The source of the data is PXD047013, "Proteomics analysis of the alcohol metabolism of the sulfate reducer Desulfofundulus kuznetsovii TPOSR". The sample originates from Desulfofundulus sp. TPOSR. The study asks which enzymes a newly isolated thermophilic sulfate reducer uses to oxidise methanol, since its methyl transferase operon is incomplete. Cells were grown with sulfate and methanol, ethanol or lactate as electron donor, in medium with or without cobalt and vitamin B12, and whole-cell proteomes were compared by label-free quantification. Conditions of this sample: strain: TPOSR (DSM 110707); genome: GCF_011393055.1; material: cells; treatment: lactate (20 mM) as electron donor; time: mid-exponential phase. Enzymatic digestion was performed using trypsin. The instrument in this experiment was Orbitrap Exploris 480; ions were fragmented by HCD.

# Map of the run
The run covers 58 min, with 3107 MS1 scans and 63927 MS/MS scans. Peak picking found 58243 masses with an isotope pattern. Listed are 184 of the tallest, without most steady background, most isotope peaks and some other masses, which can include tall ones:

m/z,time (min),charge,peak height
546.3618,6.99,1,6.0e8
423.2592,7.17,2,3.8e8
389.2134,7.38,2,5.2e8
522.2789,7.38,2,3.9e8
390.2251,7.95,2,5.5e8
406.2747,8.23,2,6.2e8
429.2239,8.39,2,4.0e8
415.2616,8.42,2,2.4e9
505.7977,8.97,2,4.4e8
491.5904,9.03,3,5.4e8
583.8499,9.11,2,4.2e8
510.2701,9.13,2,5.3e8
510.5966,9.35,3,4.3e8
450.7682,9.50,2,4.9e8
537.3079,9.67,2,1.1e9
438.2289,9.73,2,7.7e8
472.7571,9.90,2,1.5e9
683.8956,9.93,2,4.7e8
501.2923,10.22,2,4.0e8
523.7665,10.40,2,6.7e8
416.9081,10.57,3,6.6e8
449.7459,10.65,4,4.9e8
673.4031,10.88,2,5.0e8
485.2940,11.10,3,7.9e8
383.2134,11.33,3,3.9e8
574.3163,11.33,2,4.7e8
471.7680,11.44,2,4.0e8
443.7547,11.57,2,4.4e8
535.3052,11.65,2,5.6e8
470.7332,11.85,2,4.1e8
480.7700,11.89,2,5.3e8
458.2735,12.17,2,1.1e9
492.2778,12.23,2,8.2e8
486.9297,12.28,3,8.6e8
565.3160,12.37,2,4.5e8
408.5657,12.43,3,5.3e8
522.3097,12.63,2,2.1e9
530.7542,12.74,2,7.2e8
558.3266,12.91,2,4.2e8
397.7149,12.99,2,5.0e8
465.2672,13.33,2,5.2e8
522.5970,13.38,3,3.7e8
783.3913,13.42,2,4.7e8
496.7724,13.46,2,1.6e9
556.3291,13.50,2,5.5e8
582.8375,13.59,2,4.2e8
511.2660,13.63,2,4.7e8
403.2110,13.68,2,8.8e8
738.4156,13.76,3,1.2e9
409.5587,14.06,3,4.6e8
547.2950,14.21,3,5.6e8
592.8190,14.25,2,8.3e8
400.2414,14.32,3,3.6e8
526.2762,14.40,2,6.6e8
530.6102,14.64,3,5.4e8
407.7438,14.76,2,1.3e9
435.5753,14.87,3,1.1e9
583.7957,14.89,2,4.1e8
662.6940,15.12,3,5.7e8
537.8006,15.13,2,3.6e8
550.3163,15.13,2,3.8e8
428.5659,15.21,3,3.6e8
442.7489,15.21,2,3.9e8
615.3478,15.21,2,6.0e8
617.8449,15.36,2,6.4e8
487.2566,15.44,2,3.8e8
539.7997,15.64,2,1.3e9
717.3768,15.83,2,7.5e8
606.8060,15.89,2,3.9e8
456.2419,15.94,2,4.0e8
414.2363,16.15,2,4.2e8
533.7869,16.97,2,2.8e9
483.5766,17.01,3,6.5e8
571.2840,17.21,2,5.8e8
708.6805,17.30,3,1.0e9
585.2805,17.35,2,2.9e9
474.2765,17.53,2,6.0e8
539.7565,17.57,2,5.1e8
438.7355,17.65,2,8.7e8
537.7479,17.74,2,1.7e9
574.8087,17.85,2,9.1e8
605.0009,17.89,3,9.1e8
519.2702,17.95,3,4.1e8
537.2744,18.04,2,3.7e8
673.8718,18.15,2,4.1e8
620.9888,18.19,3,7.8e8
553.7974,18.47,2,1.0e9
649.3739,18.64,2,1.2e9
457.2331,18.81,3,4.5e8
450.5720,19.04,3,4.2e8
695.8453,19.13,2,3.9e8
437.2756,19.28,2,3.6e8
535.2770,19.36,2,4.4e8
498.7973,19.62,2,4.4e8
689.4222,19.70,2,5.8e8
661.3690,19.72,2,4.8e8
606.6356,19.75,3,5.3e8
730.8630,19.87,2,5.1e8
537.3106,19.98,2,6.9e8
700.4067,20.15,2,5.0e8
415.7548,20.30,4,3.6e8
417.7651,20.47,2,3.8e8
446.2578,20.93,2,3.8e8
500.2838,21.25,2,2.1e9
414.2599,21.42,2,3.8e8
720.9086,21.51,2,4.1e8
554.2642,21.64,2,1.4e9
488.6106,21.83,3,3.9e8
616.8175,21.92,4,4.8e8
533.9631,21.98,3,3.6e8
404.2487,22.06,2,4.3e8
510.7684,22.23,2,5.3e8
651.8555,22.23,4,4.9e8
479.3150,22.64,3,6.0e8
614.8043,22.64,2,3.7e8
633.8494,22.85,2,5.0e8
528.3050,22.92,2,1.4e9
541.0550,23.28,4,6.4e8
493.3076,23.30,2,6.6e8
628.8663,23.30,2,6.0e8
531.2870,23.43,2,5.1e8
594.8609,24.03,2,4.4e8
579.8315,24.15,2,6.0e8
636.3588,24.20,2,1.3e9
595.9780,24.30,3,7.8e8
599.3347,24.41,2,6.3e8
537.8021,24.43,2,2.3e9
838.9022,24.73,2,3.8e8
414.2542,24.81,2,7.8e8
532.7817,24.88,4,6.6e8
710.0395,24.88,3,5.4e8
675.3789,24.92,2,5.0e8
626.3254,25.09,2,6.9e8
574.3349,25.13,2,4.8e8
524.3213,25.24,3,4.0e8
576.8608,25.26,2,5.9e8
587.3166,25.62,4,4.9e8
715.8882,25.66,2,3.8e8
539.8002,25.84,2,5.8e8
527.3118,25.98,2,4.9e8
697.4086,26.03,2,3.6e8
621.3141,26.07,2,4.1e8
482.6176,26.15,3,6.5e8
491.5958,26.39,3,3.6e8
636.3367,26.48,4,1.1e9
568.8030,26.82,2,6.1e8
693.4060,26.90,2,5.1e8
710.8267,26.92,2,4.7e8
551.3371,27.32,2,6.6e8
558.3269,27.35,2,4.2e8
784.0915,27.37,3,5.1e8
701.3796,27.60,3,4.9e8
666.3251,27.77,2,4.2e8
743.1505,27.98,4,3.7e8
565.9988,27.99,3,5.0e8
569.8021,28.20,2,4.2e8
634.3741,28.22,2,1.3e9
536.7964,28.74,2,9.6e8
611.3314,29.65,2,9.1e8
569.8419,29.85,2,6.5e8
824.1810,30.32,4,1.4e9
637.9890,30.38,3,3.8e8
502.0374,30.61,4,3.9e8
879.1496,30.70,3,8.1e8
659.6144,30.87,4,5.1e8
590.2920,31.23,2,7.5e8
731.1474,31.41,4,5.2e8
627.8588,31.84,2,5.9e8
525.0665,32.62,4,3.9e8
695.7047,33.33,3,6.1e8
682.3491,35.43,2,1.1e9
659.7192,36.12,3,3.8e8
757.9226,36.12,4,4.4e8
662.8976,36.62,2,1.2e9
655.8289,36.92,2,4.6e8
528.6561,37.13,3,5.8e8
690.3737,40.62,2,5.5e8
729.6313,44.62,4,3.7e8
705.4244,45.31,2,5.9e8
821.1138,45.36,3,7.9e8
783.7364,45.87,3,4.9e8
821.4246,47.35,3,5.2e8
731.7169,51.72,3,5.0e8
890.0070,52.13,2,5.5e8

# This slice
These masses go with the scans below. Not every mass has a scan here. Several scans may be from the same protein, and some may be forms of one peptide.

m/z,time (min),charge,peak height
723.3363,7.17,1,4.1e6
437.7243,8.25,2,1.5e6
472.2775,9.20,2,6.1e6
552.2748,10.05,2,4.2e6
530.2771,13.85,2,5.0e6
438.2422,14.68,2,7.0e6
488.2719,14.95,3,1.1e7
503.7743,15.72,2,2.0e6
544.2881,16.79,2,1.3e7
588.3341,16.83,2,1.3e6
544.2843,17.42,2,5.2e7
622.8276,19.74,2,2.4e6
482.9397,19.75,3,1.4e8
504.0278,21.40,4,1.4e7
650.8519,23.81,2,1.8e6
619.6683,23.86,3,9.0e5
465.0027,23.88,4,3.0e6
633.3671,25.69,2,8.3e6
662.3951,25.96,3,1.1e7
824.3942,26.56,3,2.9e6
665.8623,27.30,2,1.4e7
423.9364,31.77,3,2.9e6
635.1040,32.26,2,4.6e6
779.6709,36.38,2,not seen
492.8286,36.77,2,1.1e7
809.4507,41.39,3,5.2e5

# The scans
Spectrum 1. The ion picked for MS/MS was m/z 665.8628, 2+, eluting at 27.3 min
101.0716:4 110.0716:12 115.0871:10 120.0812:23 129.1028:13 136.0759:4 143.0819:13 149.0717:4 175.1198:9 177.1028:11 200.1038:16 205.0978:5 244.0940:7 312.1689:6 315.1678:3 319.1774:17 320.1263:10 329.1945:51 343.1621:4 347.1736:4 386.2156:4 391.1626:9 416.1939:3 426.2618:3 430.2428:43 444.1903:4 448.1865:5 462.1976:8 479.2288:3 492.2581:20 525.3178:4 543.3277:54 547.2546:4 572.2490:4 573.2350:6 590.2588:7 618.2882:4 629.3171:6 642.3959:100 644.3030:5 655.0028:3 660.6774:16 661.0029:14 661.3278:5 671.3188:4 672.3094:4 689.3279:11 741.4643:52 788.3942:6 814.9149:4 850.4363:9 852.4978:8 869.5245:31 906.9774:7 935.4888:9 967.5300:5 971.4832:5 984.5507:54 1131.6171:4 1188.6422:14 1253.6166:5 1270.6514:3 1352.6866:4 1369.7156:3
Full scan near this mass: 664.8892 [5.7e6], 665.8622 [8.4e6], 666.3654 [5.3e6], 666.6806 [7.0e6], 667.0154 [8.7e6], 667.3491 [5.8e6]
Sequences that fit:
* AAGFDQVVLTPGR | very high, 99%
Source protein: Cobalt-precorrin-5B C(1)-methyltransferase (cbiD, A0A1M6DKW5, Desulfofundulus thermosubterraneus)
Fragment assignments: Q immonium at 101.07, a2 at 115.09, F immonium at 120.08, b2 at 143.08, y1 at 175.12, int(GF-CO) at 177.10, b3 at 200.10, int(GF) at 205.10, int(DQ) at 244.09, y3-NH3 at 312.17, a4 at 319.18, int(GFD) at 320.13, y3 at 329.19, int(DQV) at 343.16, b4 at 347.17, int(FDQ) at 391.16, y8-H2O^2 at 426.26, y4 at 430.24, b5-H2O at 444.19, int(GFDQ) at 448.19, b5 at 462.20, y5-H2O at 525.32, y5 at 543.33, b6-H2O at 572.25, b6-NH3 at 573.24, b6 at 590.26, y6 at 642.40, b7-H2O at 671.32, b7 at 689.33, y7 at 741.46, b8 at 788.39, y8-NH3 at 852.50, y8 at 869.52, y9-NH3 at 967.53, y9 at 984.55, y10 at 1131.62, y11 at 1188.64

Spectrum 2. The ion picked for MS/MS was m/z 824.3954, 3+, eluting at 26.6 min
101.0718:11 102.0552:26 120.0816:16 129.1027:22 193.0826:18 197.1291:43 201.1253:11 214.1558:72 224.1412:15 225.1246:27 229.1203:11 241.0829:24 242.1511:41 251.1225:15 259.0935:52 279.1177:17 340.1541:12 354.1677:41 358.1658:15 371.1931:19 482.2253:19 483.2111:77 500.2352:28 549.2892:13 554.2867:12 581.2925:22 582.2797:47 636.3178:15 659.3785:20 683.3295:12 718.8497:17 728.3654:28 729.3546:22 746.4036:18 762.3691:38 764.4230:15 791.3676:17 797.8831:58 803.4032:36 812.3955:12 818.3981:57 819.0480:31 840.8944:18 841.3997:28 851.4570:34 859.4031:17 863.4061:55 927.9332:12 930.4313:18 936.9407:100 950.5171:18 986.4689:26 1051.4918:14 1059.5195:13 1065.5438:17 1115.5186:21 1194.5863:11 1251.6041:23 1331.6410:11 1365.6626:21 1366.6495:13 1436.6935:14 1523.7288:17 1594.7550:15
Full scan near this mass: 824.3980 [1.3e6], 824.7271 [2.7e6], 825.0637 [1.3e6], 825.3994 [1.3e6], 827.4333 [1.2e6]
Sequences that fit:
* QLEEVFMASANGEDVSKSKEVSS | very high, 99%
Source protein: Predicted oxidoreductase, contains short-chain dehydrogenase (SDR) and DUF2520 domains (SAMN02745219_01070, A0A1M6DZC1, Desulfofundulus thermosubterraneus)
Fragment assignments: a1 at 101.07, E immonium at 102.06, F immonium at 120.08, y2 at 193.08, int(EV-CO) at 201.13, a2 at 214.16, b2-H2O at 224.14, b2-NH3 at 225.12, int(EV) at 229.12, int(EE-H2O) at 241.08, b2 at 242.15, int(FM-CO) at 251.12, int(EE) at 259.09, int(FM) at 279.12, b3-NH3 at 354.17, b3 at 371.19, b4-H2O at 482.23, b4-NH3 at 483.21, b4 at 500.24, y5 at 549.29, b5-H2O at 581.29, b5-NH3 at 582.28, y6 at 636.32, y13^2 at 683.33, y14^2 at 718.85, b6-H2O at 728.37, b6-NH3 at 729.35, y7-H2O at 746.40, y15^2 at 762.37, y7 at 764.42, y16^2 at 797.88, prec-H2O^3 at 818.40, y8 at 851.46, b7-H2O at 859.40, y17^2 at 863.41, y18-H2O^2 at 927.93, b8-H2O at 930.43, y18^2 at 936.94, y9 at 950.52, y19^2 at 986.47, y10 at 1065.54, y21^2 at 1115.52, y11 at 1194.59, y12 at 1251.60, y13 at 1365.66, y14 at 1436.69, y15 at 1523.73, y16 at 1594.76

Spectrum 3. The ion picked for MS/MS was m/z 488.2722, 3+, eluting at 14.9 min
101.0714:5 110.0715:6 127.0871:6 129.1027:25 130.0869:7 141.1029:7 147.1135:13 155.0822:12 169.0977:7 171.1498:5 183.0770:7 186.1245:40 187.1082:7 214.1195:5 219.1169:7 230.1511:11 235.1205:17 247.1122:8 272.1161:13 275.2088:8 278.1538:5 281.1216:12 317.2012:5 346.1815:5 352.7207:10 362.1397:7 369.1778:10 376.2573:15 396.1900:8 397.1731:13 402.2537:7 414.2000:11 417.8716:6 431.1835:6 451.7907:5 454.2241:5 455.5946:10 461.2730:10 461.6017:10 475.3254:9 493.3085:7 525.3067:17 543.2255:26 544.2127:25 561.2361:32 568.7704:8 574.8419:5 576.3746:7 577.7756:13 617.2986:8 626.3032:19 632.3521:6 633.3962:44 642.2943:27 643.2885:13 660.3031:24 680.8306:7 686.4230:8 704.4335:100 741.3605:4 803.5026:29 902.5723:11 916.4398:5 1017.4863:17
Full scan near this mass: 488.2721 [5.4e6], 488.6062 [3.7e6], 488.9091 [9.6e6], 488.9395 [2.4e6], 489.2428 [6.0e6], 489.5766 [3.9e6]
Sequences that fit:
* QADVM(ox)VVAGTVTKK | very high, 99%
Source protein: NADH-quinone oxidoreductase subunit B (nuoB, A0A6N7IQ60, Desulfofundulus thermobenzoicus)
Fragment assignments: a1 at 101.07, y1-H2O at 129.10, y1-NH3 at 130.09, y1 at 147.11, b2-NH3 at 183.08, int(VM(ox)-CO) at 219.12, int(TK) at 230.15, int(VM(ox)) at 247.11, y2 at 275.21, y6^2 at 317.20, int(VM(ox)V) at 346.18, y7^2 at 352.72, int(DVM(ox)) at 362.14, y3 at 376.26, b4-H2O at 396.19, b4-NH3 at 397.17, y8^2 at 402.25, b4 at 414.20, y9^2 at 451.79, y4 at 475.33, y10-CH4SO^2 at 493.31, y10^2 at 525.31, b5-H2O at 543.23, b5-NH3 at 544.21, b5 at 561.24, y11^2 at 574.84, y5 at 576.37, y12^2 at 632.35, y6 at 633.40, b6-H2O at 642.29, b6 at 660.30, y7-H2O at 686.42, y7 at 704.43, b7-H2O at 741.36, y8 at 803.50, y9 at 902.57

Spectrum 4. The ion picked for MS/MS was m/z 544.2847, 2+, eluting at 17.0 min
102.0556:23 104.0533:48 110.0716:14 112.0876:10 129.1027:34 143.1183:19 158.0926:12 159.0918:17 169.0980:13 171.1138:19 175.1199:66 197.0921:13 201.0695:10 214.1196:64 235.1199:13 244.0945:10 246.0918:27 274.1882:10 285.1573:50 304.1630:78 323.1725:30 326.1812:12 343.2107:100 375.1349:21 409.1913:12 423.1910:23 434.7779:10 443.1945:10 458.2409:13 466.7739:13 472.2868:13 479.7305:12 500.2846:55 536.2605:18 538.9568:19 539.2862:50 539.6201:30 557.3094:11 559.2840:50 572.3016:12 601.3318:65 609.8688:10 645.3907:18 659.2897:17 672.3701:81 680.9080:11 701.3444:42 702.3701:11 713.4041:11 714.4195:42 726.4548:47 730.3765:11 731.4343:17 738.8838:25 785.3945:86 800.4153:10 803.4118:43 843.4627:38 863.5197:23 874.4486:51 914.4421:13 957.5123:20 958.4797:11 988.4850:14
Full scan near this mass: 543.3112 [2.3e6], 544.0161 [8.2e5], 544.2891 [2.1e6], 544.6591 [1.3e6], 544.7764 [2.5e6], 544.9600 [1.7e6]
Sequences that fit:
* VNAMITDPAR | very high, 99%
Source protein: Tryptophan--tRNA ligase (SAMN02745219_01995, A0A1M6HEV4, Desulfofundulus thermosubterraneus)
Fragment assignments: M immonium at 104.05, R-NH3 immonium at 112.09, y1-NH3 at 158.09, y1 at 175.12, b2-NH3 at 197.09, b2 at 214.12, b3 at 285.16, y3-NH3 at 326.18, y3 at 343.21, y4 at 458.24, y5 at 559.28, y6 at 672.37, y7-H2O at 785.39, y7 at 803.41, y8 at 874.45, y9 at 988.49

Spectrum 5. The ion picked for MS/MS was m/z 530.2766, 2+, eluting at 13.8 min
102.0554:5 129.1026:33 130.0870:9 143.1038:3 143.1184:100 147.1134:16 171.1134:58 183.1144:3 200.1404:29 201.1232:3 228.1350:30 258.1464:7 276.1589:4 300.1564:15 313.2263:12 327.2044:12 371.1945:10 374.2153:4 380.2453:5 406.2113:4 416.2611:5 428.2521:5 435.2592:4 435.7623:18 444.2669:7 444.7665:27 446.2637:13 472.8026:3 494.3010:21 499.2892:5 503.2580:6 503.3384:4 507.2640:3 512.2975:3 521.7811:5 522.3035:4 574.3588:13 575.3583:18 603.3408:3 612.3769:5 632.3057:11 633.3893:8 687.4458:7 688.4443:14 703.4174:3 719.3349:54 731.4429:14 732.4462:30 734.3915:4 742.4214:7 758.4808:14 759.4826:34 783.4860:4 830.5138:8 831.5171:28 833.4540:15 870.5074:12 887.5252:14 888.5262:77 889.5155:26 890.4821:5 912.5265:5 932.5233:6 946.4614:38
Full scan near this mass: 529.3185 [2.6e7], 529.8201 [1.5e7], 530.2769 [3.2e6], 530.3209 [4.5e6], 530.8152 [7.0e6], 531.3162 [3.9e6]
Sequences that fit:
* LGGLSEEQAR | very high, 99%
Source protein: Protein phosphatase (SAMN02745219_00462, A0A1M6BP43, Desulfofundulus thermosubterraneus)
Fragment assignments: E immonium at 102.06, a2 at 143.12, b2 at 171.11, a3 at 200.14, b3 at 228.14, int(GLS) at 258.15, y3 at 374.22, b5 at 428.25, y4 at 503.26, y5 at 632.31, y6 at 719.33, y9 at 946.46

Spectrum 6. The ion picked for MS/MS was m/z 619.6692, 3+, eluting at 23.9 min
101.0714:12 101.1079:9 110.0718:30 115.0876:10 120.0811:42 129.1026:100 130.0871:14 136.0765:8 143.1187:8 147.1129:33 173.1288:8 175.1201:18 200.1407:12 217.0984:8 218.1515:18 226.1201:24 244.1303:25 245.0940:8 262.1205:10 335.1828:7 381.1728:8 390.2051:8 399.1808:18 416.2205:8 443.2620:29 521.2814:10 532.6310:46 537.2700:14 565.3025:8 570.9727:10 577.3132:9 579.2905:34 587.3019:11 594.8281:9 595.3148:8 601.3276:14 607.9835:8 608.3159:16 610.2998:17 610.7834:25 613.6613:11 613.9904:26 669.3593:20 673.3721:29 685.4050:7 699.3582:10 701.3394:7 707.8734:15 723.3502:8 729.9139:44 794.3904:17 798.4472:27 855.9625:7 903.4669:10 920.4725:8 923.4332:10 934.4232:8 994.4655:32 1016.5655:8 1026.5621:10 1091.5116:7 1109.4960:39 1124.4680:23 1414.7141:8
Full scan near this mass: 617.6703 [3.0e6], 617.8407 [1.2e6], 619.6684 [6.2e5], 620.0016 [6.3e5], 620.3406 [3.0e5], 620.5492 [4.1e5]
Sequences that fit:
* FNHLYRPIFPEPQAK | very high, 99%
Source protein: Tryptophan--tRNA ligase (SAMN02745219_01995, A0A1M6HEV4, Desulfofundulus thermosubterraneus)
Fragment assignments: Q immonium at 101.07, K immonium at 101.11, H immonium at 110.07, F immonium at 120.08, y1-H2O at 129.10, y1-NH3 at 130.09, Y immonium at 136.08, y1 at 147.11, y2-H2O at 200.14, y2 at 218.15, int(PQ) at 226.12, b2-NH3 at 245.09, b2 at 262.12, y6^2 at 335.18, b3-H2O at 381.17, b3 at 399.18, b6^2 at 416.22, y4 at 443.26, b8^2 at 521.28, y13^3 at 532.63, b9^2 at 594.83, prec-H2O^3 at 613.66, prec-NH3^3 at 613.99, y6 at 669.36, y11^2 at 673.37, b11-NH3^2 at 699.36, b11^2 at 707.87, y12^2 at 729.91, y13^2 at 798.45, b14^2 at 855.96, y9 at 1026.56, b11 at 1414.71
Probably co-isolated: KDAEAWFNEK (2+, m/z 619.30): b2 at 244.13, y4 at 537.27, y5 at 723.35, y6 at 794.39, y7 at 923.43, y8 at 994.47, y9 at 1109.50

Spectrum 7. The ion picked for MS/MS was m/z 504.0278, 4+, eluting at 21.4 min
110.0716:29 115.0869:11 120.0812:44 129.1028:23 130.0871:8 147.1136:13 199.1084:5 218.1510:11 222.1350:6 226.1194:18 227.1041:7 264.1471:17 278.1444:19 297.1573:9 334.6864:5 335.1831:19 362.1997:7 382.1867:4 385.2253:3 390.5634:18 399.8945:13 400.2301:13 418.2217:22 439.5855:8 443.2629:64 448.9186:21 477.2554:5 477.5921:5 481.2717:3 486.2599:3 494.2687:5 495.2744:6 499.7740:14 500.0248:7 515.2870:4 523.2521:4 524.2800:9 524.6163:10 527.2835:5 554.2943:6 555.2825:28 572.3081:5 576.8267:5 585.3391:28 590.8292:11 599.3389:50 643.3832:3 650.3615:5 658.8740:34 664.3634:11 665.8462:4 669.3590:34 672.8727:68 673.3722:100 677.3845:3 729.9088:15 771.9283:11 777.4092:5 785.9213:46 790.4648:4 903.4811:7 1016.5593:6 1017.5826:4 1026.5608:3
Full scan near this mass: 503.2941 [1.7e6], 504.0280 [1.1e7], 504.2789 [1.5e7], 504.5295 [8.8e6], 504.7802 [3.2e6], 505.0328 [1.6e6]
Compared with scan 6, the neutral mass is about 156.10 Da heavier. Recurring here: scan 6's y1, y2, y4, y6, y6^2, y9, y11^2 and y12^2. Shifted by that mass, divided by the ion's charge: that scan's b2 to 418.22 (b3 here), b3 to 555.28 (b4 here), b6^2 to 494.27 (b7^2 here), b8^2 to 599.34 (b9^2 here), b9^2 to 672.87 (b10^2 here).
Sequences that fit:
* RFNHLYRPIFPEPQAK | very high, 99%
Source protein: Tryptophan--tRNA ligase (SAMN02745219_01995, A0A1M6HEV4, Desulfofundulus thermosubterraneus)
Fragment assignments: H immonium at 110.07, F immonium at 120.08, y1-H2O at 129.10, y1-NH3 at 130.09, y1 at 147.11, int(PE-CO) at 199.11, y2 at 218.15, y4^2 at 222.14, int(PQ) at 226.12, int(PE) at 227.10, b4^2 at 278.14, int(PQA) at 297.16, b5^2 at 334.69, y6^2 at 335.18, b8^3 at 362.20, b9^3 at 399.89, b9^3 iso1 at 400.23, b3 at 418.22, y4 at 443.26, b10^3 at 448.92, b11^3 at 481.27, b7^2 at 494.27, prec-NH3^4 at 499.77, prec-NH3^4 iso1 at 500.02, int(PEPQA) at 523.25, b12^3 at 524.28, b12^3 iso1 at 524.62, a4 at 527.28, y5-H2O at 554.29, b4 at 555.28, y5 at 572.31, b9-NH3^2 at 590.83, b9^2 at 599.34, b5-H2O at 650.36, b10-NH3^2 at 664.36, y6 at 669.36, b10^2 at 672.87, y11^2 at 673.37, y12^2 at 729.91, b12-NH3^2 at 777.41, b12^2 at 785.92, y9 at 1026.56

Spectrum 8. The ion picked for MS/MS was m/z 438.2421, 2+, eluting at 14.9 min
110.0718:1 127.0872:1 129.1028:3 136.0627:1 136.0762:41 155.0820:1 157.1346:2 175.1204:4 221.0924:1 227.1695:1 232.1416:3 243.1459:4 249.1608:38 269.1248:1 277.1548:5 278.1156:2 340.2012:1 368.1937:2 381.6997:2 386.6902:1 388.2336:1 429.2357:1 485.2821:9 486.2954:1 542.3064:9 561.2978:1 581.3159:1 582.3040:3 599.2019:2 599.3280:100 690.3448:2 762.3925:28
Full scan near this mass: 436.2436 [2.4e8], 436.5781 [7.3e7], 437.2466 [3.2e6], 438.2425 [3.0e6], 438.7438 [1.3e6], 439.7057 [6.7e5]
Sequences that fit:
* LYGGPGVGR | very high, 99%
Source protein: Cobalt-precorrin-5B C(1)-methyltransferase (cbiD, A0A1M6DKW5, Desulfofundulus thermosubterraneus)
Fragment assignments: int(GP-CO) at 127.09, Y immonium at 136.08, int(GP) at 155.08, y1 at 175.12, int(YG) at 221.09, y2 at 232.14, y5^2 at 243.15, a2 at 249.16, int(GGPG) at 269.12, b2 at 277.15, int(YGG) at 278.12, y8^2 at 381.70, y4 at 388.23, prec-H2O^2 at 429.24, y5 at 485.28, y6 at 542.31, y7-NH3 at 582.30, y7 at 599.33, y8 at 762.39

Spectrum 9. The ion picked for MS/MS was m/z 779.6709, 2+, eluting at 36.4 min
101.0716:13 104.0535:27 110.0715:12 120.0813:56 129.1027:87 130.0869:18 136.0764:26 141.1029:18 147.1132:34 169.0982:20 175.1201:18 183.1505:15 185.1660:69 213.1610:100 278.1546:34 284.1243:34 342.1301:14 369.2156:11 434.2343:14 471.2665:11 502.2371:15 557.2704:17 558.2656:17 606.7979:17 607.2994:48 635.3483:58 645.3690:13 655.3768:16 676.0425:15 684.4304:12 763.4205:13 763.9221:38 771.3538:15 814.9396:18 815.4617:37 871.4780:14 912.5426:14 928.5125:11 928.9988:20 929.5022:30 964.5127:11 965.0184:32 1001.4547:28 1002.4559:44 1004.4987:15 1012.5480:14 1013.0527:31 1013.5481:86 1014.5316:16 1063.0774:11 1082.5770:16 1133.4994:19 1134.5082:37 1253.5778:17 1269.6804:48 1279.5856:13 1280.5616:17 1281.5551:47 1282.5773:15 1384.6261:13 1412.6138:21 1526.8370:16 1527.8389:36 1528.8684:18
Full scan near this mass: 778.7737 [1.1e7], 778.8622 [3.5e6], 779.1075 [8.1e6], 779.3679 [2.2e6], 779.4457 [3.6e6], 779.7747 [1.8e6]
Sequences that fit: none found

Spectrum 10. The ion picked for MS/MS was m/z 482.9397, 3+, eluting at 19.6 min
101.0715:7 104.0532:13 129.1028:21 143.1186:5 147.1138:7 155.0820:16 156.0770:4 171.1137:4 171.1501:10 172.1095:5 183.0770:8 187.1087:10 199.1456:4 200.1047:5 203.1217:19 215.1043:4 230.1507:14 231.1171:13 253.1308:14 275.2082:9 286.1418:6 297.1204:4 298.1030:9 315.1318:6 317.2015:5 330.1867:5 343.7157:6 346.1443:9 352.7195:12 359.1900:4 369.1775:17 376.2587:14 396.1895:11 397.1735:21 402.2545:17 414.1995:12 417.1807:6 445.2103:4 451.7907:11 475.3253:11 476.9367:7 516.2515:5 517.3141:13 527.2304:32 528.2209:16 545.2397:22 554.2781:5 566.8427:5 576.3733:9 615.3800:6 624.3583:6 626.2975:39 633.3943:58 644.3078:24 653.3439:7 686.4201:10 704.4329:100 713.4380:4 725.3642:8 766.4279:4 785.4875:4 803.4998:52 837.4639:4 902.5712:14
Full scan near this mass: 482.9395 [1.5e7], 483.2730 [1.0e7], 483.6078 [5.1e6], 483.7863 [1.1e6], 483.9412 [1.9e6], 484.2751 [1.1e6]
Against scan 3, this peptide measures about 16.00 Da lighter. Shared peaks include scan 3's y6, y6^2, y7, y7^2, y8, y8^2, y9 and y9^2. Shifted by that mass, divided by the ion's charge: that scan's b5 to 545.24, b6 to 644.31, y10^2 to 517.31, y11^2 to 566.84, y12^2 to 624.36.
Sequences that fit:
* QADVMVVAGTVTKK | very high, 99%
Source protein: NADH-quinone oxidoreductase subunit B (nuoB, A0A6N7IQ60, Desulfofundulus thermobenzoicus)
Fragment assignments: a1 at 101.07, M immonium at 104.05, y1-H2O at 129.10, int(VA-CO) at 143.12, y1 at 147.11, int(VA) at 171.11, int(VV-CO) at 171.15, a2 at 172.11, b2-NH3 at 183.08, int(DV-CO) at 187.11, int(VV) at 199.15, b2 at 200.10, int(VM-CO) at 203.12, int(DV) at 215.10, int(TK) at 230.15, int(VM) at 231.12, y2 at 275.21, int(ADV) at 286.14, b3-H2O at 297.12, b3-NH3 at 298.10, b3 at 315.13, y6^2 at 317.20, int(VMV) at 330.19, y7-H2O^2 at 343.72, int(DVM) at 346.14, y7^2 at 352.72, y3 at 376.26, b4-H2O at 396.19, b4-NH3 at 397.17, y8^2 at 402.25, b4 at 414.20, int(ADVM) at 417.18, int(DVMV) at 445.21, y9^2 at 451.79, y4 at 475.33, prec-H2O^3 at 476.94, y10^2 at 517.31, b5-H2O at 527.23, b5-NH3 at 528.22, b5 at 545.24, y11^2 at 566.84, y5 at 576.37, y6-H2O at 615.38, y12^2 at 624.36, b6-H2O at 626.30, y6 at 633.39, b6 at 644.31, y7-H2O at 686.42, y7 at 704.43, b7-H2O at 725.36, y8-H2O at 785.49, y8 at 803.50, y9 at 902.57

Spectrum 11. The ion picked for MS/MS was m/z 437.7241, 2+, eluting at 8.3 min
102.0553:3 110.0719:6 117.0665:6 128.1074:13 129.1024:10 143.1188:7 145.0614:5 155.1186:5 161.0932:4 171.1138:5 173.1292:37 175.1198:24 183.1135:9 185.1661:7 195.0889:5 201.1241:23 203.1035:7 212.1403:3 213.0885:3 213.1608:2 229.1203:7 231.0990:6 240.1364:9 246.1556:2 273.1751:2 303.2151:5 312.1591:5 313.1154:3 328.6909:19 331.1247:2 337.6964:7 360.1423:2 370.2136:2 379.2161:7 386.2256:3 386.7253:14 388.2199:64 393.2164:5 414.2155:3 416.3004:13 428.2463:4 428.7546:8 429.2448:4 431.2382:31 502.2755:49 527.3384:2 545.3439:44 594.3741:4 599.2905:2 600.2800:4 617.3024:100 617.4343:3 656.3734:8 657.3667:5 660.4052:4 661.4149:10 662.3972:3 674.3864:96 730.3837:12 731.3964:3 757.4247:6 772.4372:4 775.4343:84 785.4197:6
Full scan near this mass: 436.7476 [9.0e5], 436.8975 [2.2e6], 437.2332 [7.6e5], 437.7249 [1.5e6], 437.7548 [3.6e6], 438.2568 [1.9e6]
Sequences that fit:
* GSIDAGQAR | very high, 99%
Source protein: Predicted oxidoreductase, contains short-chain dehydrogenase (SDR) and DUF2520 domains (SAMN02745219_01070, A0A1M6DZC1, Desulfofundulus thermosubterraneus)
Fragment assignments: a2 at 117.07, b2 at 145.06, y1 at 175.12, b3-H2O at 240.14, y2 at 246.16, y4-NH3 at 414.22, y4 at 431.24, y5 at 502.28, y6-H2O at 599.29, y6-NH3 at 600.28, y6 at 617.30, y7 at 730.38

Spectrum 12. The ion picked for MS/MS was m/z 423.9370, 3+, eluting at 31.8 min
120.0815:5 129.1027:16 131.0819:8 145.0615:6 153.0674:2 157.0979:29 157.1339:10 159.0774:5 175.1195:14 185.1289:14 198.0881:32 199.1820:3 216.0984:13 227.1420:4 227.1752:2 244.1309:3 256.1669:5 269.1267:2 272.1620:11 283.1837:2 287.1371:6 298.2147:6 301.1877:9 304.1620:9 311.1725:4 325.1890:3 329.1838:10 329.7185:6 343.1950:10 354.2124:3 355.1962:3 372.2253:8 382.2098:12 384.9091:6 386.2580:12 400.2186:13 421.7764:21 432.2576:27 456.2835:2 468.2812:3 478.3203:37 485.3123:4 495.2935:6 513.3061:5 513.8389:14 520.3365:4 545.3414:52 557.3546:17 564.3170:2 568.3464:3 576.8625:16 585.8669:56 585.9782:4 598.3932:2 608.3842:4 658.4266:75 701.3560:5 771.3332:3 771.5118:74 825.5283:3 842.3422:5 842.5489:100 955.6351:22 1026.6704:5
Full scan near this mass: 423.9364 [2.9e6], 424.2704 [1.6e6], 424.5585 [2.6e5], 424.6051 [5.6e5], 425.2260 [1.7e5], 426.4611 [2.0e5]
Sequences that fit:
* VGSALALLLKER | very high, 99%
Source protein: a variant or close relative of Predicted oxidoreductase, contains short-chain dehydrogenase (SDR) and DUF2520 domains (SAMN02745219_01070, A0A1M6DZC1, Desulfofundulus thermosubterraneus)
Fragment assignments: a2 at 129.10, int(SA-CO) at 131.08, int(GS) at 145.06, b2 at 157.10, int(AL-CO) at 157.13, int(SA) at 159.08, y1 at 175.12, int(AL) at 185.13, int(GSA-H2O) at 198.09, int(LL-CO) at 199.18, int(GSA) at 216.10, int(LL) at 227.18, b3 at 244.13, int(ALA) at 256.17, int(SAL) at 272.16, y2-NH3 at 287.14, int(LAL) at 298.21, y2 at 304.16, int(GSAL) at 329.18, y5^2 at 329.72, y6^2 at 386.26, y7^2 at 421.78, y3 at 432.26, y8^2 at 478.32, y9^2 at 513.84, y4 at 545.34, y10^2 at 557.35, y11-H2O^2 at 576.86, y11^2 at 585.87, y5 at 658.43, y6 at 771.51, y7-NH3 at 825.53, y7 at 842.55, y8 at 955.64, y9 at 1026.67

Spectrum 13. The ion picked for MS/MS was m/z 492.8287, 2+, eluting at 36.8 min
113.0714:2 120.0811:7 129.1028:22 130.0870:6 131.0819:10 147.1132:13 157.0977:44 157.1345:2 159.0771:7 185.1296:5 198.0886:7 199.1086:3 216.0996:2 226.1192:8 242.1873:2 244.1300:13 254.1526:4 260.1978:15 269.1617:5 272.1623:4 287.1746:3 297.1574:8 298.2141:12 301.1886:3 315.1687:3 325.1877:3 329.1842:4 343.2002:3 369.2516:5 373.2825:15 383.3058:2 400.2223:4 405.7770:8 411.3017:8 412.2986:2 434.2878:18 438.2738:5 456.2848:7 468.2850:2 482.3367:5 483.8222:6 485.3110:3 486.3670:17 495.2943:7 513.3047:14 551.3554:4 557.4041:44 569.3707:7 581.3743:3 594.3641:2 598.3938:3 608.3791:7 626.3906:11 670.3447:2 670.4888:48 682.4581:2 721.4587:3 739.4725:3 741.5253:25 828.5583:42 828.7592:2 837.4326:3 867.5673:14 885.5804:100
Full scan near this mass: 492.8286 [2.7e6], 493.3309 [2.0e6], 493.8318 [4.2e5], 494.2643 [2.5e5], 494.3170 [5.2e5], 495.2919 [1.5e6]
Relative to scan 12, this peptide measures about 285.15 Da lighter. The peaks in common include scan 12's b2 and b3. Moved by the same mass: that scan's y3 to 147.11 (y1 here), y4 to 260.20 (y2 here), y5 to 373.28 (y3 here), y6 to 486.37 (y4 here), y7 to 557.40 (y5 here).
Sequences that fit:
* VGSALALLLK | very high, 99%
Source protein: a variant or close relative of Predicted oxidoreductase, contains short-chain dehydrogenase (SDR) and DUF2520 domains (SAMN02745219_01070, A0A1M6DZC1, Desulfofundulus thermosubterraneus)
Fragment assignments: a2 at 129.10, y1-NH3 at 130.09, int(SA-CO) at 131.08, y1 at 147.11, b2 at 157.10, int(AL-CO) at 157.13, int(SA) at 159.08, int(AL) at 185.13, int(GSA-H2O) at 198.09, int(GSA) at 216.10, b3-H2O at 226.12, y2-H2O at 242.19, b3 at 244.13, int(SAL-H2O) at 254.15, y2 at 260.20, int(SAL) at 272.16, a4 at 287.17, b4-H2O at 297.16, int(LAL) at 298.21, b4 at 315.17, int(GSAL) at 329.18, int(SALA) at 343.20, int(ALAL) at 369.25, y3 at 373.28, y8-H2O^2 at 405.78, y9-H2O^2 at 434.29, prec-H2O^2 at 483.82, y4 at 486.37, y5 at 557.40, b7-H2O at 594.36, y6 at 670.49, y7 at 741.53, y8 at 828.56, y9-H2O at 867.57, y9 at 885.58

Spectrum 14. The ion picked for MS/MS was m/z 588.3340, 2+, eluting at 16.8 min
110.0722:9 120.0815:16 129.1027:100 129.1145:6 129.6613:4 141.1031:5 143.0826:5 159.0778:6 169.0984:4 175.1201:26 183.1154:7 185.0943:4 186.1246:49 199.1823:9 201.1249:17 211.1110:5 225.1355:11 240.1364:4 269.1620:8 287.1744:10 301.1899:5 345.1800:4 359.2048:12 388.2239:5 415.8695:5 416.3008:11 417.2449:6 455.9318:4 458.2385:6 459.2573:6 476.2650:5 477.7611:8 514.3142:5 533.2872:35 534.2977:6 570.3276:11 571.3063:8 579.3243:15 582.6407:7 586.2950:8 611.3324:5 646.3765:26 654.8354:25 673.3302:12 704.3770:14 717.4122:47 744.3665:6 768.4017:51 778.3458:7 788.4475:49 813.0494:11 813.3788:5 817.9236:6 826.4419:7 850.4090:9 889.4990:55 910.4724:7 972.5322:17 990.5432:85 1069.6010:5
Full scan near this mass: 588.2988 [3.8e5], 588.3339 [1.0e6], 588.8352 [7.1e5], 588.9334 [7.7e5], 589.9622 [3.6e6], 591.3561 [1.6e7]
Sequences that fit:
* GKTTAALGMGLR | very high, 99%
Source protein: Cob(I)alamin adenosyltransferase (SAMN02745219_02116, A0A1M6HV51, Desulfofundulus thermosubterraneus)
Fragment assignments: R immonium at 129.11, int(AA) at 143.08, b2-NH3 at 169.10, y1 at 175.12, b2 at 186.12, b3-H2O at 269.16, b3 at 287.17, int(TTAA) at 345.18, y7^2 at 359.20, b4 at 388.22, b5 at 459.26, y4 at 476.27, y5 at 533.29, prec-H2O^2 at 579.32, y6 at 646.38, y7 at 717.41, y8 at 788.45, y9 at 889.50, y10-H2O at 972.53, y10 at 990.54

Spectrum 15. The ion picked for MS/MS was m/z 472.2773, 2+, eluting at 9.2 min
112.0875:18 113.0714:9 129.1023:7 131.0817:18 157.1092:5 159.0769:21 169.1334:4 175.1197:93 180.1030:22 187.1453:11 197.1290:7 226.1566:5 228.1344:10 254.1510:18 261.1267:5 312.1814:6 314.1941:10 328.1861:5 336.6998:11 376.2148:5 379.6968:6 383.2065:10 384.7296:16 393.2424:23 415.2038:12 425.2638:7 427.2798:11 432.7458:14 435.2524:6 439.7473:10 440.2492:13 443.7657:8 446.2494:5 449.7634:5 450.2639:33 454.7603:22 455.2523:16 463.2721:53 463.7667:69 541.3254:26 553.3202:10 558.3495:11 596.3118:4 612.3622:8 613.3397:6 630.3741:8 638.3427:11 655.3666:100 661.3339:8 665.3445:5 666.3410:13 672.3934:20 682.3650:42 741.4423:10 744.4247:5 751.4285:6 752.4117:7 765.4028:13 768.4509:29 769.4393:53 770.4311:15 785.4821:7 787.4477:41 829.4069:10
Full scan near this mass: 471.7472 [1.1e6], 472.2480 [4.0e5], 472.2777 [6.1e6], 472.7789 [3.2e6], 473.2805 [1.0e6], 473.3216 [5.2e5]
Sequences that fit:
* GTINNIRR | very high, 99%
Source protein: Predicted oxidoreductase, contains short-chain dehydrogenase (SDR) and DUF2520 domains (SAMN02745219_01070, A0A1M6DZC1, Desulfofundulus thermosubterraneus)
Fragment assignments: R-NH3 immonium at 112.09, a2 at 131.08, y1-H2O at 157.11, b2 at 159.08, y1 at 175.12, int(IN) at 228.13, b3-H2O at 254.15, y2-NH3 at 314.19, y5-NH3^2 at 328.19, y5^2 at 336.70, b7-H2O^2 at 376.21, y6-NH3^2 at 384.73, y6^2 at 393.24, y3-NH3 at 427.28, y7-NH3^2 at 435.25, y7^2 at 443.77, prec-H2O^2 at 463.27, prec-NH3^2 at 463.77, y4-NH3 at 541.33, y4 at 558.35, b6-NH3 at 596.31, y5-NH3 at 655.37, y5 at 672.39, a7 at 741.44, b7-H2O at 751.43, b7-NH3 at 752.41, y6-NH3 at 768.45, b7 at 769.44, y6 at 785.48

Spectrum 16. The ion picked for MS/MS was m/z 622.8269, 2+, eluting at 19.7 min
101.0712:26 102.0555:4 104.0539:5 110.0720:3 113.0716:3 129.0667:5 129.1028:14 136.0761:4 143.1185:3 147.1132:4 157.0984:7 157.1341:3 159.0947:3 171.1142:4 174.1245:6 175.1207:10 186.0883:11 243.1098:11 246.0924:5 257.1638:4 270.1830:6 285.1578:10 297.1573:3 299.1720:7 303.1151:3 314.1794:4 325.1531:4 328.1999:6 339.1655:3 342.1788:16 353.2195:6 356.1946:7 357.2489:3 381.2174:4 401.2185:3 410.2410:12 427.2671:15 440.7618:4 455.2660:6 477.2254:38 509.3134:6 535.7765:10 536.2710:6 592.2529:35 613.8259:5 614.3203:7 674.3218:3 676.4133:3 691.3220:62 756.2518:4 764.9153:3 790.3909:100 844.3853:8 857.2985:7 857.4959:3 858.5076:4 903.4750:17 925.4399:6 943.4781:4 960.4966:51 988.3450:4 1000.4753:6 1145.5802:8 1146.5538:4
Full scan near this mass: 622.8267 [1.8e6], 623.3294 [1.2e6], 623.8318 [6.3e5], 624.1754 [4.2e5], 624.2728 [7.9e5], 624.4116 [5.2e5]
Sequences that fit:
* VGQGIVVDGNMR | very high, 99%
Source protein: Pyridine nucleotide-disulphide oxidoreductase (SAMN02745219_00174, A0A1M6AKN4, Desulfofundulus thermosubterraneus)
Fragment assignments: Q immonium at 101.07, M immonium at 104.05, a2 at 129.10, int(GI-CO) at 143.12, b2 at 157.10, int(GI) at 171.11, y1 at 175.12, int(GQ) at 186.09, int(GQG) at 243.11, int(NM) at 246.09, a3 at 257.16, int(GIV) at 270.18, b3 at 285.16, int(QGI) at 299.17, int(GNM) at 303.12, b4-NH3 at 325.15, b4 at 342.18, int(GQGI) at 356.19, a5 at 427.27, b5 at 455.27, y4 at 477.23, y10-H2O^2 at 535.78, y10-NH3^2 at 536.27, y5 at 592.25, prec-H2O^2 at 613.83, prec-NH3^2 at 614.32, y6 at 691.32, y7 at 790.39, y8 at 903.48, y9-NH3 at 943.48, y9 at 960.50, y11 at 1145.58

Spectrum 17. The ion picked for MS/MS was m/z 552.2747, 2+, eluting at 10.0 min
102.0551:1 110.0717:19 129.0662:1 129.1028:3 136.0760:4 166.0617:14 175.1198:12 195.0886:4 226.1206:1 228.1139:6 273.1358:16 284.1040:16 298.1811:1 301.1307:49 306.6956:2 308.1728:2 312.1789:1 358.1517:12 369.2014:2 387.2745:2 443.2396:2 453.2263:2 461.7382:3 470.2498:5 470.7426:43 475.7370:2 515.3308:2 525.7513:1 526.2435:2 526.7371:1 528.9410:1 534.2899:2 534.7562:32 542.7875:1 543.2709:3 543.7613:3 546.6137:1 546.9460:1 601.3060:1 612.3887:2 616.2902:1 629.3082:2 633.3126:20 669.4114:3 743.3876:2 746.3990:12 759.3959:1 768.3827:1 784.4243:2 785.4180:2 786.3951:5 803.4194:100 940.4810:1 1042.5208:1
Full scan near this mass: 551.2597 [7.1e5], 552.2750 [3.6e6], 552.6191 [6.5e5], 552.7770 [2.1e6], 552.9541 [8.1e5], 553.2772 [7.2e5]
Sequences that fit:
* YHGIYTGHR | very high, 99%
Source protein: Tryptophan--tRNA ligase (SAMN02745219_01995, A0A1M6HEV4, Desulfofundulus thermosubterraneus)
Fragment assignments: H immonium at 110.07, Y immonium at 136.08, y1 at 175.12, int(HG) at 195.09, a2 at 273.14, b2 at 301.13, int(HGI) at 308.17, y2 at 312.18, b3 at 358.15, y3 at 369.20, b4-H2O at 453.23, y8-H2O^2 at 461.74, y4 at 470.25, y8^2 at 470.74, prec-H2O^2 at 543.27, prec-NH3^2 at 543.76, b5-H2O at 616.29, y5 at 633.31, y6 at 746.40, y7-NH3 at 786.40, y7 at 803.42, y8 at 940.48
Probably co-isolated: AGDNKKEEDGPQIVR (3+, m/z 552.62): b2 at 129.07, y3 at 387.27, y4 at 515.33, y5 at 612.39, y6 at 669.41, y9 at 1042.52

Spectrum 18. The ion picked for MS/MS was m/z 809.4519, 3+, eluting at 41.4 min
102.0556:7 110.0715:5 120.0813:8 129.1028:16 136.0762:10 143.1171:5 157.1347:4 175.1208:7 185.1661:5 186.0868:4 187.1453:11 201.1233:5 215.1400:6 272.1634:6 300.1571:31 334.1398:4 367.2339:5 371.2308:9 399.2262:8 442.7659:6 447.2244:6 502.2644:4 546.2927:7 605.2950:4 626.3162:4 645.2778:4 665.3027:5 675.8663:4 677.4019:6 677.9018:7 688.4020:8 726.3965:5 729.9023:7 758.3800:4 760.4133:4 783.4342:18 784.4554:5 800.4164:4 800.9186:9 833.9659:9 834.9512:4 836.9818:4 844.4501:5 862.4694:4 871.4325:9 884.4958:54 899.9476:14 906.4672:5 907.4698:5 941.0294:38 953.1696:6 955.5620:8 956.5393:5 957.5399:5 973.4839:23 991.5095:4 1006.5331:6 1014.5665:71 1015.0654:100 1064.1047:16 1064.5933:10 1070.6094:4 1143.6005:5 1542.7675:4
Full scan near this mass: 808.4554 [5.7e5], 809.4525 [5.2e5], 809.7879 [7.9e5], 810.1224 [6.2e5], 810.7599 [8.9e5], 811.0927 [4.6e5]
Sequences that fit:
* ADLVFITTPDREIAPVSELIAR | very high, 99%
Source protein: Predicted oxidoreductase, contains short-chain dehydrogenase (SDR) and DUF2520 domains (SAMN02745219_01070, A0A1M6DZC1, Desulfofundulus thermosubterraneus)
Fragment assignments: E immonium at 102.06, F immonium at 120.08, y1 at 175.12, int(IT-CO) at 187.15, int(IT) at 215.14, a3 at 272.16, b3 at 300.16, a4 at 371.23, b4 at 399.23, y8^2 at 442.77, b5 at 546.29, y12^2 at 677.40, y12^2 iso1 at 677.90, y6 at 688.40, y13-NH3^2 at 726.40, y14^2 at 783.43, y15^2 at 833.97, y16^2 at 884.50, y17^2 at 941.03, y9 at 955.56, y18^2 at 1014.57, y18^2 iso1 at 1015.07, y19^2 at 1064.10

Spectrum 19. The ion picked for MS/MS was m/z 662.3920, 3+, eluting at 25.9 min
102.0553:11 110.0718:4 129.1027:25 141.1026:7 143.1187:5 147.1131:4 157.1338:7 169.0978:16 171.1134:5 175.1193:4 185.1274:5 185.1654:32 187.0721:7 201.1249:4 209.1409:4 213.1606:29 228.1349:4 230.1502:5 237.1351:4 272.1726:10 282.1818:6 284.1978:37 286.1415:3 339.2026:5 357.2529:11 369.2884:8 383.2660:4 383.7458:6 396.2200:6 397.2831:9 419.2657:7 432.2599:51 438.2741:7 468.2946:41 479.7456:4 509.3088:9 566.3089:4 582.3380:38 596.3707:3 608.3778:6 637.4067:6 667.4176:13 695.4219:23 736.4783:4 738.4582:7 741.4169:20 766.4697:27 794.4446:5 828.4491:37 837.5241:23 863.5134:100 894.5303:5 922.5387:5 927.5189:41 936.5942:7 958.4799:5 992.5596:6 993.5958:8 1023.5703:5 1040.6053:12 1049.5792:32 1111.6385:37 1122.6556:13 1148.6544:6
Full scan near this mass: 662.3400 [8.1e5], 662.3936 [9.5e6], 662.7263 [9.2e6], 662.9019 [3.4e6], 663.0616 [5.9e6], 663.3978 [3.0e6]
Sequences that fit:
* VTKPGLAVAVGEPAINPVPR | very high, 99%
Source protein: Cobalt-precorrin-5B C(1)-methyltransferase (cbiD, A0A1M6DKW5, Desulfofundulus thermosubterraneus)
Fragment assignments: E immonium at 102.06, int(PA-CO) at 141.10, int(GL-CO) at 143.12, int(LA-CO) at 157.13, int(PA) at 169.10, int(GL) at 171.11, y1 at 175.12, int(LA) at 185.13, int(GE) at 187.07, b2 at 201.12, int(IN) at 228.13, int(TK) at 230.15, y2 at 272.17, int(PAI) at 282.18, int(LAV) at 284.20, int(VGE) at 286.14, int(PGLA) at 339.20, b8^2 at 383.75, b9^2 at 419.27, y8^2 at 432.26, int(PGLAV) at 438.27, y4 at 468.29, int(PGLAVA) at 509.31, y11-NH3^2 at 566.31, y5 at 582.34, b6 at 596.37, b7 at 667.42, y6 at 695.42, b9 at 837.52, y8 at 863.51, b10 at 936.59, y9 at 992.56, y10 at 1049.58, b12 at 1122.66, y11 at 1148.65

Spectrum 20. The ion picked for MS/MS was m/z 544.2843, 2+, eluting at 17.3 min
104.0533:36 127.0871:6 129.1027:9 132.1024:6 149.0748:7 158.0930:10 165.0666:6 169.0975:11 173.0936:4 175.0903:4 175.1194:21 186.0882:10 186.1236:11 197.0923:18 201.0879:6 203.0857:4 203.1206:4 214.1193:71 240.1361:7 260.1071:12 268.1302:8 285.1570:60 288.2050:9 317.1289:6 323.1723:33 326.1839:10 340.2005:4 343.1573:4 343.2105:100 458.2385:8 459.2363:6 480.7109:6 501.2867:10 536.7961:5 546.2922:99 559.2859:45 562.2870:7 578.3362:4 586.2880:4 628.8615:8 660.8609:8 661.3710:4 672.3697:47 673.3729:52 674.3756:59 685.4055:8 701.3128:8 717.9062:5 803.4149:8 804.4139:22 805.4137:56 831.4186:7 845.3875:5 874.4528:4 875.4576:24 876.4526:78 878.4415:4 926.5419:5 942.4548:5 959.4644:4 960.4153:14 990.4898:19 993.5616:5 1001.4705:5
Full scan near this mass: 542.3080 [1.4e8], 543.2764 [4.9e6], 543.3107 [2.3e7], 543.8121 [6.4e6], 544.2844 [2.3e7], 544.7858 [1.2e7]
The same precursor as scan 4 and at about the same time. The peaks in common include scan 4's b3, y1, y3, y4, y5, y6, y7 and y8.
Sequences that fit:
* VNAMITDPAR | very high, 99%
Source protein: Tryptophan--tRNA ligase (SAMN02745219_01995, A0A1M6HEV4, Desulfofundulus thermosubterraneus)
Fragment assignments: M immonium at 104.05, y1-NH3 at 158.09, y1 at 175.12, a2 at 186.12, b2-NH3 at 197.09, b2 at 214.12, b3-NH3 at 268.13, b3 at 285.16, int(NAM) at 317.13, y3-NH3 at 326.18, y3 at 343.21, y4 at 458.24, y5 at 559.29, y6 at 672.37, y7 at 803.41, y8 at 874.45

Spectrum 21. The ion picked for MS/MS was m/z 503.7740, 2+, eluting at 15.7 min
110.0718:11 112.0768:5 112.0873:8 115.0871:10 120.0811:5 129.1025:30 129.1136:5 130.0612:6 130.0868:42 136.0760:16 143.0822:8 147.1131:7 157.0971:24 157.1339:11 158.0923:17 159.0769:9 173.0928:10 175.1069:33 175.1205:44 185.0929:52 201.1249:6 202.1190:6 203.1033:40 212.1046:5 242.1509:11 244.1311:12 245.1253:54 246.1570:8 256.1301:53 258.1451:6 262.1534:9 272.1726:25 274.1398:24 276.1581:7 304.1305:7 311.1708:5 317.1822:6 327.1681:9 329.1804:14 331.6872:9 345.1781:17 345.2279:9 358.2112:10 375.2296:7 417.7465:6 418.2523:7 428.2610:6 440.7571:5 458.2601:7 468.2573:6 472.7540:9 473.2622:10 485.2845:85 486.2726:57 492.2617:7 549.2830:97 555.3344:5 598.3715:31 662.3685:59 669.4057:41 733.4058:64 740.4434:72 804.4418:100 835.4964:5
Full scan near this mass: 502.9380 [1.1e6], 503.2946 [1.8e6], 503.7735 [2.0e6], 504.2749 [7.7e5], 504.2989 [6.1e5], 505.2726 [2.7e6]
Sequences that fit:
* TTAALGM(ox)GLR | very high, 99%
Source protein: Cob(I)alamin adenosyltransferase (SAMN02745219_02116, A0A1M6HV51, Desulfofundulus thermosubterraneus)
Fragment assignments: R-NH3 immonium at 112.09, int(AA-CO) at 115.09, R immonium at 129.11, int(AA) at 143.08, y1-NH3 at 158.09, int(TA) at 173.09, a2 at 175.11, y1 at 175.12, b2-H2O at 185.09, b2 at 203.10, int(ALG) at 242.15, int(TAA) at 244.13, b3-H2O at 256.13, b3 at 274.14, a4 at 317.18, b4-H2O at 327.17, y6^2 at 331.69, b4 at 345.18, y3 at 345.23, y4-CH4SO at 428.26, b5 at 458.26, y5-CH4SO at 485.28, y4 at 492.26, y5 at 549.28, y6-CH4SO at 598.37, y6 at 662.37, y7-CH4SO at 669.41, y7 at 733.41, y8-CH4SO at 740.44, y8 at 804.44

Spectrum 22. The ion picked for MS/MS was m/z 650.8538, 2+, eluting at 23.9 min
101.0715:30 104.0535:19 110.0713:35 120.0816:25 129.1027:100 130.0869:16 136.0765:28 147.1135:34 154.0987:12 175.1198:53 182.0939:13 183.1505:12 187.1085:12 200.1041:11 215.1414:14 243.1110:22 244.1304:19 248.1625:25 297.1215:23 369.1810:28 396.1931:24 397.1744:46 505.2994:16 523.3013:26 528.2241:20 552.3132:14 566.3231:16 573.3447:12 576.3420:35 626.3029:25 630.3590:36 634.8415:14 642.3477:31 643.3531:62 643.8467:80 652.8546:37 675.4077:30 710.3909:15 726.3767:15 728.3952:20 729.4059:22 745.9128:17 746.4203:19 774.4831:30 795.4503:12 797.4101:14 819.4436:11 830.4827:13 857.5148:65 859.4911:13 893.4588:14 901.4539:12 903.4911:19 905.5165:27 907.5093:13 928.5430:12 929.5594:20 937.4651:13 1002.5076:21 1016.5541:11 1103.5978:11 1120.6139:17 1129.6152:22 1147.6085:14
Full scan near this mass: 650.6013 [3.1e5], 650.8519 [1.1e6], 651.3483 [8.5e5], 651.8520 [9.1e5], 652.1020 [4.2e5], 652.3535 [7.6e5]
Sequences that fit:
* QAD(-h2o)VMVVAGTVTK | high, 90%
Source protein: NADH-quinone oxidoreductase subunit B (nuoB, A0A6N7IQ60, Desulfofundulus thermobenzoicus)
Fragment assignments: a1 at 101.07, M immonium at 104.05, y1-H2O at 129.10, y1-NH3 at 130.09, y1 at 147.11, b2-H2O at 182.09, b2 at 200.10, y2 at 248.16, b3 at 297.12, b4 at 396.19, y5 at 505.30, y6 at 576.34, b6 at 626.30, prec-NH3^2 at 642.35, y7 at 675.41, y8 at 774.48, y9 at 905.52, b10-NH3 at 937.47

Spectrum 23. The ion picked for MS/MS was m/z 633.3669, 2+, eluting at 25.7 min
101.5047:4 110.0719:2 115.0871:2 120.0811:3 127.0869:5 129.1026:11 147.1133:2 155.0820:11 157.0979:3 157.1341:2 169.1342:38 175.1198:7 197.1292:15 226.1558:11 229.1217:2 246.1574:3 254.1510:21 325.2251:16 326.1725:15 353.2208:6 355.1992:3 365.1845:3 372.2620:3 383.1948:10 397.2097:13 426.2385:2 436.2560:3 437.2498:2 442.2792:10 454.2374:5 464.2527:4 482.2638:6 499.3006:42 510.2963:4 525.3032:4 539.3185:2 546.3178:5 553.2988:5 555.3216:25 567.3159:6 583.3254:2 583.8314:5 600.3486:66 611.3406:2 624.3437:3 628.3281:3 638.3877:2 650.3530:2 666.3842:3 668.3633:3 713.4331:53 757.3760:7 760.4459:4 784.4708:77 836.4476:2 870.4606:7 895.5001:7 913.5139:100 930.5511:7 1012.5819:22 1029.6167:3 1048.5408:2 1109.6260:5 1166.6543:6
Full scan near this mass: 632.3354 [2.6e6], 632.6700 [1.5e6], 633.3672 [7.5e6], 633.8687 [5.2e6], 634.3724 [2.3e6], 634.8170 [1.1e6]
Sequences that fit:
* VGPVEALTGPVAR | very high, 99%
Source protein: Predicted oxidoreductase, contains short-chain dehydrogenase (SDR) and DUF2520 domains (SAMN02745219_01070, A0A1M6DZC1, Desulfofundulus thermosubterraneus)
Fragment assignments: int(GP-CO) at 127.09, a2 at 129.10, int(GP) at 155.08, b2 at 157.10, int(PV-CO) at 169.13, y1 at 175.12, int(PV) at 197.13, a3 at 226.16, y2 at 246.16, b3 at 254.15, a4 at 325.23, int(PVE) at 326.17, b4 at 353.22, int(TGPV) at 355.20, int(GPVE) at 383.19, int(PVEA) at 397.21, y4 at 442.28, b5-H2O at 464.25, b5 at 482.26, y5 at 499.30, int(PVEAL) at 510.30, a6 at 525.30, y11-H2O^2 at 546.32, b6 at 553.30, y11^2 at 555.32, y6-NH3 at 583.33, y12^2 at 583.83, y6 at 600.35, int(PVEALT) at 611.34, a7 at 638.39, b7 at 666.38, y7 at 713.43, y8 at 784.47, y9-H2O at 895.50, y9 at 913.51, y10 at 1012.58, y11 at 1109.63, y12 at 1166.65

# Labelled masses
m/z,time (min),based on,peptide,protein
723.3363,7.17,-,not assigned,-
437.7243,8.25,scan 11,GSIDAGQAR,"Predicted oxidoreductase, contains short-chain dehydrogenase (SDR) and DUF2520 domains (A0A1M6DZC1)"
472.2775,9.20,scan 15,GTINNIRR,"Predicted oxidoreductase, contains short-chain dehydrogenase (SDR) and DUF2520 domains (A0A1M6DZC1)"
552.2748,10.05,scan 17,YHGIYTGHR,Tryptophan--tRNA ligase (A0A1M6HEV4)
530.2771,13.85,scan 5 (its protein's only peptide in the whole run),LGGLSEEQAR,Protein phosphatase (A0A1M6BP43) (rests on one peptide)
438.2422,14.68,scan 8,LYGGPGVGR,cbiD
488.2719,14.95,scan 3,QADVM(ox)VVAGTVTKK,nuoB
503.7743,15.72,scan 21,TTAALGM(ox)GLR,Cob(I)alamin adenosyltransferase (A0A1M6HV51)
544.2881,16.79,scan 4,VNAMITDPAR,Tryptophan--tRNA ligase (A0A1M6HEV4)
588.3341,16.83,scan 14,GKTTAALGMGLR,Cob(I)alamin adenosyltransferase (A0A1M6HV51)
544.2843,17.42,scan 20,VNAMITDPAR,Tryptophan--tRNA ligase (A0A1M6HEV4)
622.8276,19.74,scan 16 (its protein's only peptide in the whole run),VGQGIVVDGNMR,Pyridine nucleotide-disulphide oxidoreductase (A0A1M6AKN4) (rests on one peptide)
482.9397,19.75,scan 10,QADVMVVAGTVTKK,nuoB
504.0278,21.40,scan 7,RFNHLYRPIFPEPQAK,Tryptophan--tRNA ligase (A0A1M6HEV4)
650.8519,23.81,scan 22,QAD(-h2o)VMVVAGTVTK,nuoB
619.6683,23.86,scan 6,FNHLYRPIFPEPQAK,Tryptophan--tRNA ligase (A0A1M6HEV4)
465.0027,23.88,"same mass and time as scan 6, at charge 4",FNHLYRPIFPEPQAK,Tryptophan--tRNA ligase (A0A1M6HEV4)
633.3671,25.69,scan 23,VGPVEALTGPVAR,"Predicted oxidoreductase, contains short-chain dehydrogenase (SDR) and DUF2520 domains (A0A1M6DZC1)"
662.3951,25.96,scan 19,VTKPGLAVAVGEPAINPVPR,cbiD
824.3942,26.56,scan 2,QLEEVFMASANGEDVSKSKEVSS,"Predicted oxidoreductase, contains short-chain dehydrogenase (SDR) and DUF2520 domains (A0A1M6DZC1)"
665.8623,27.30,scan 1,AAGFDQVVLTPGR,cbiD
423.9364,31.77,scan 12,VGSALALLLKER,"a variant or close relative of Predicted oxidoreductase, contains short-chain dehydrogenase (SDR) and DUF2520 domains (A0A1M6DZC1)"
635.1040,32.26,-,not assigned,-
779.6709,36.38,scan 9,not assigned,-
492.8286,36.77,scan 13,VGSALALLLK,"a variant or close relative of Predicted oxidoreductase, contains short-chain dehydrogenase (SDR) and DUF2520 domains (A0A1M6DZC1)"
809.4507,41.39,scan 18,ADLVFITTPDREIAPVSELIAR,"Predicted oxidoreductase, contains short-chain dehydrogenase (SDR) and DUF2520 domains (A0A1M6DZC1)"

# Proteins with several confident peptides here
- Scans 1, 8 and 19: 3 peptides of Cobalt-precorrin-5B C(1)-methyltransferase (cbiD, A0A1M6DKW5, Desulfofundulus thermosubterraneus). These scans cover residues 92-120 and 194-206 of its 367 residues.
- Scans 2, 11, 12, 13, 15, 18 and 23: 7 peptides of Predicted oxidoreductase, contains short-chain dehydrogenase (SDR) and DUF2520 domains (SAMN02745219_01070, A0A1M6DZC1, Desulfofundulus thermosubterraneus) or of its close relatives.
- Scans 3, 10 and 22: 2 peptides of NADH-quinone oxidoreductase subunit B (nuoB, A0A6N7IQ60, Desulfofundulus thermobenzoicus). These scans cover residues 65-78 of its 161 residues.
- Scans 4, 6, 7, 17 and 20: 4 peptides of Tryptophan--tRNA ligase (SAMN02745219_01995, A0A1M6HEV4, Desulfofundulus thermosubterraneus). These scans cover residues 167-182, 218-227 and 244-252 of its 327 residues.
- Scans 14 and 21: 2 peptides of Cob(I)alamin adenosyltransferase (SAMN02745219_02116, A0A1M6HV51, Desulfofundulus thermosubterraneus). These scans cover residues 17-28 of its 177 residues.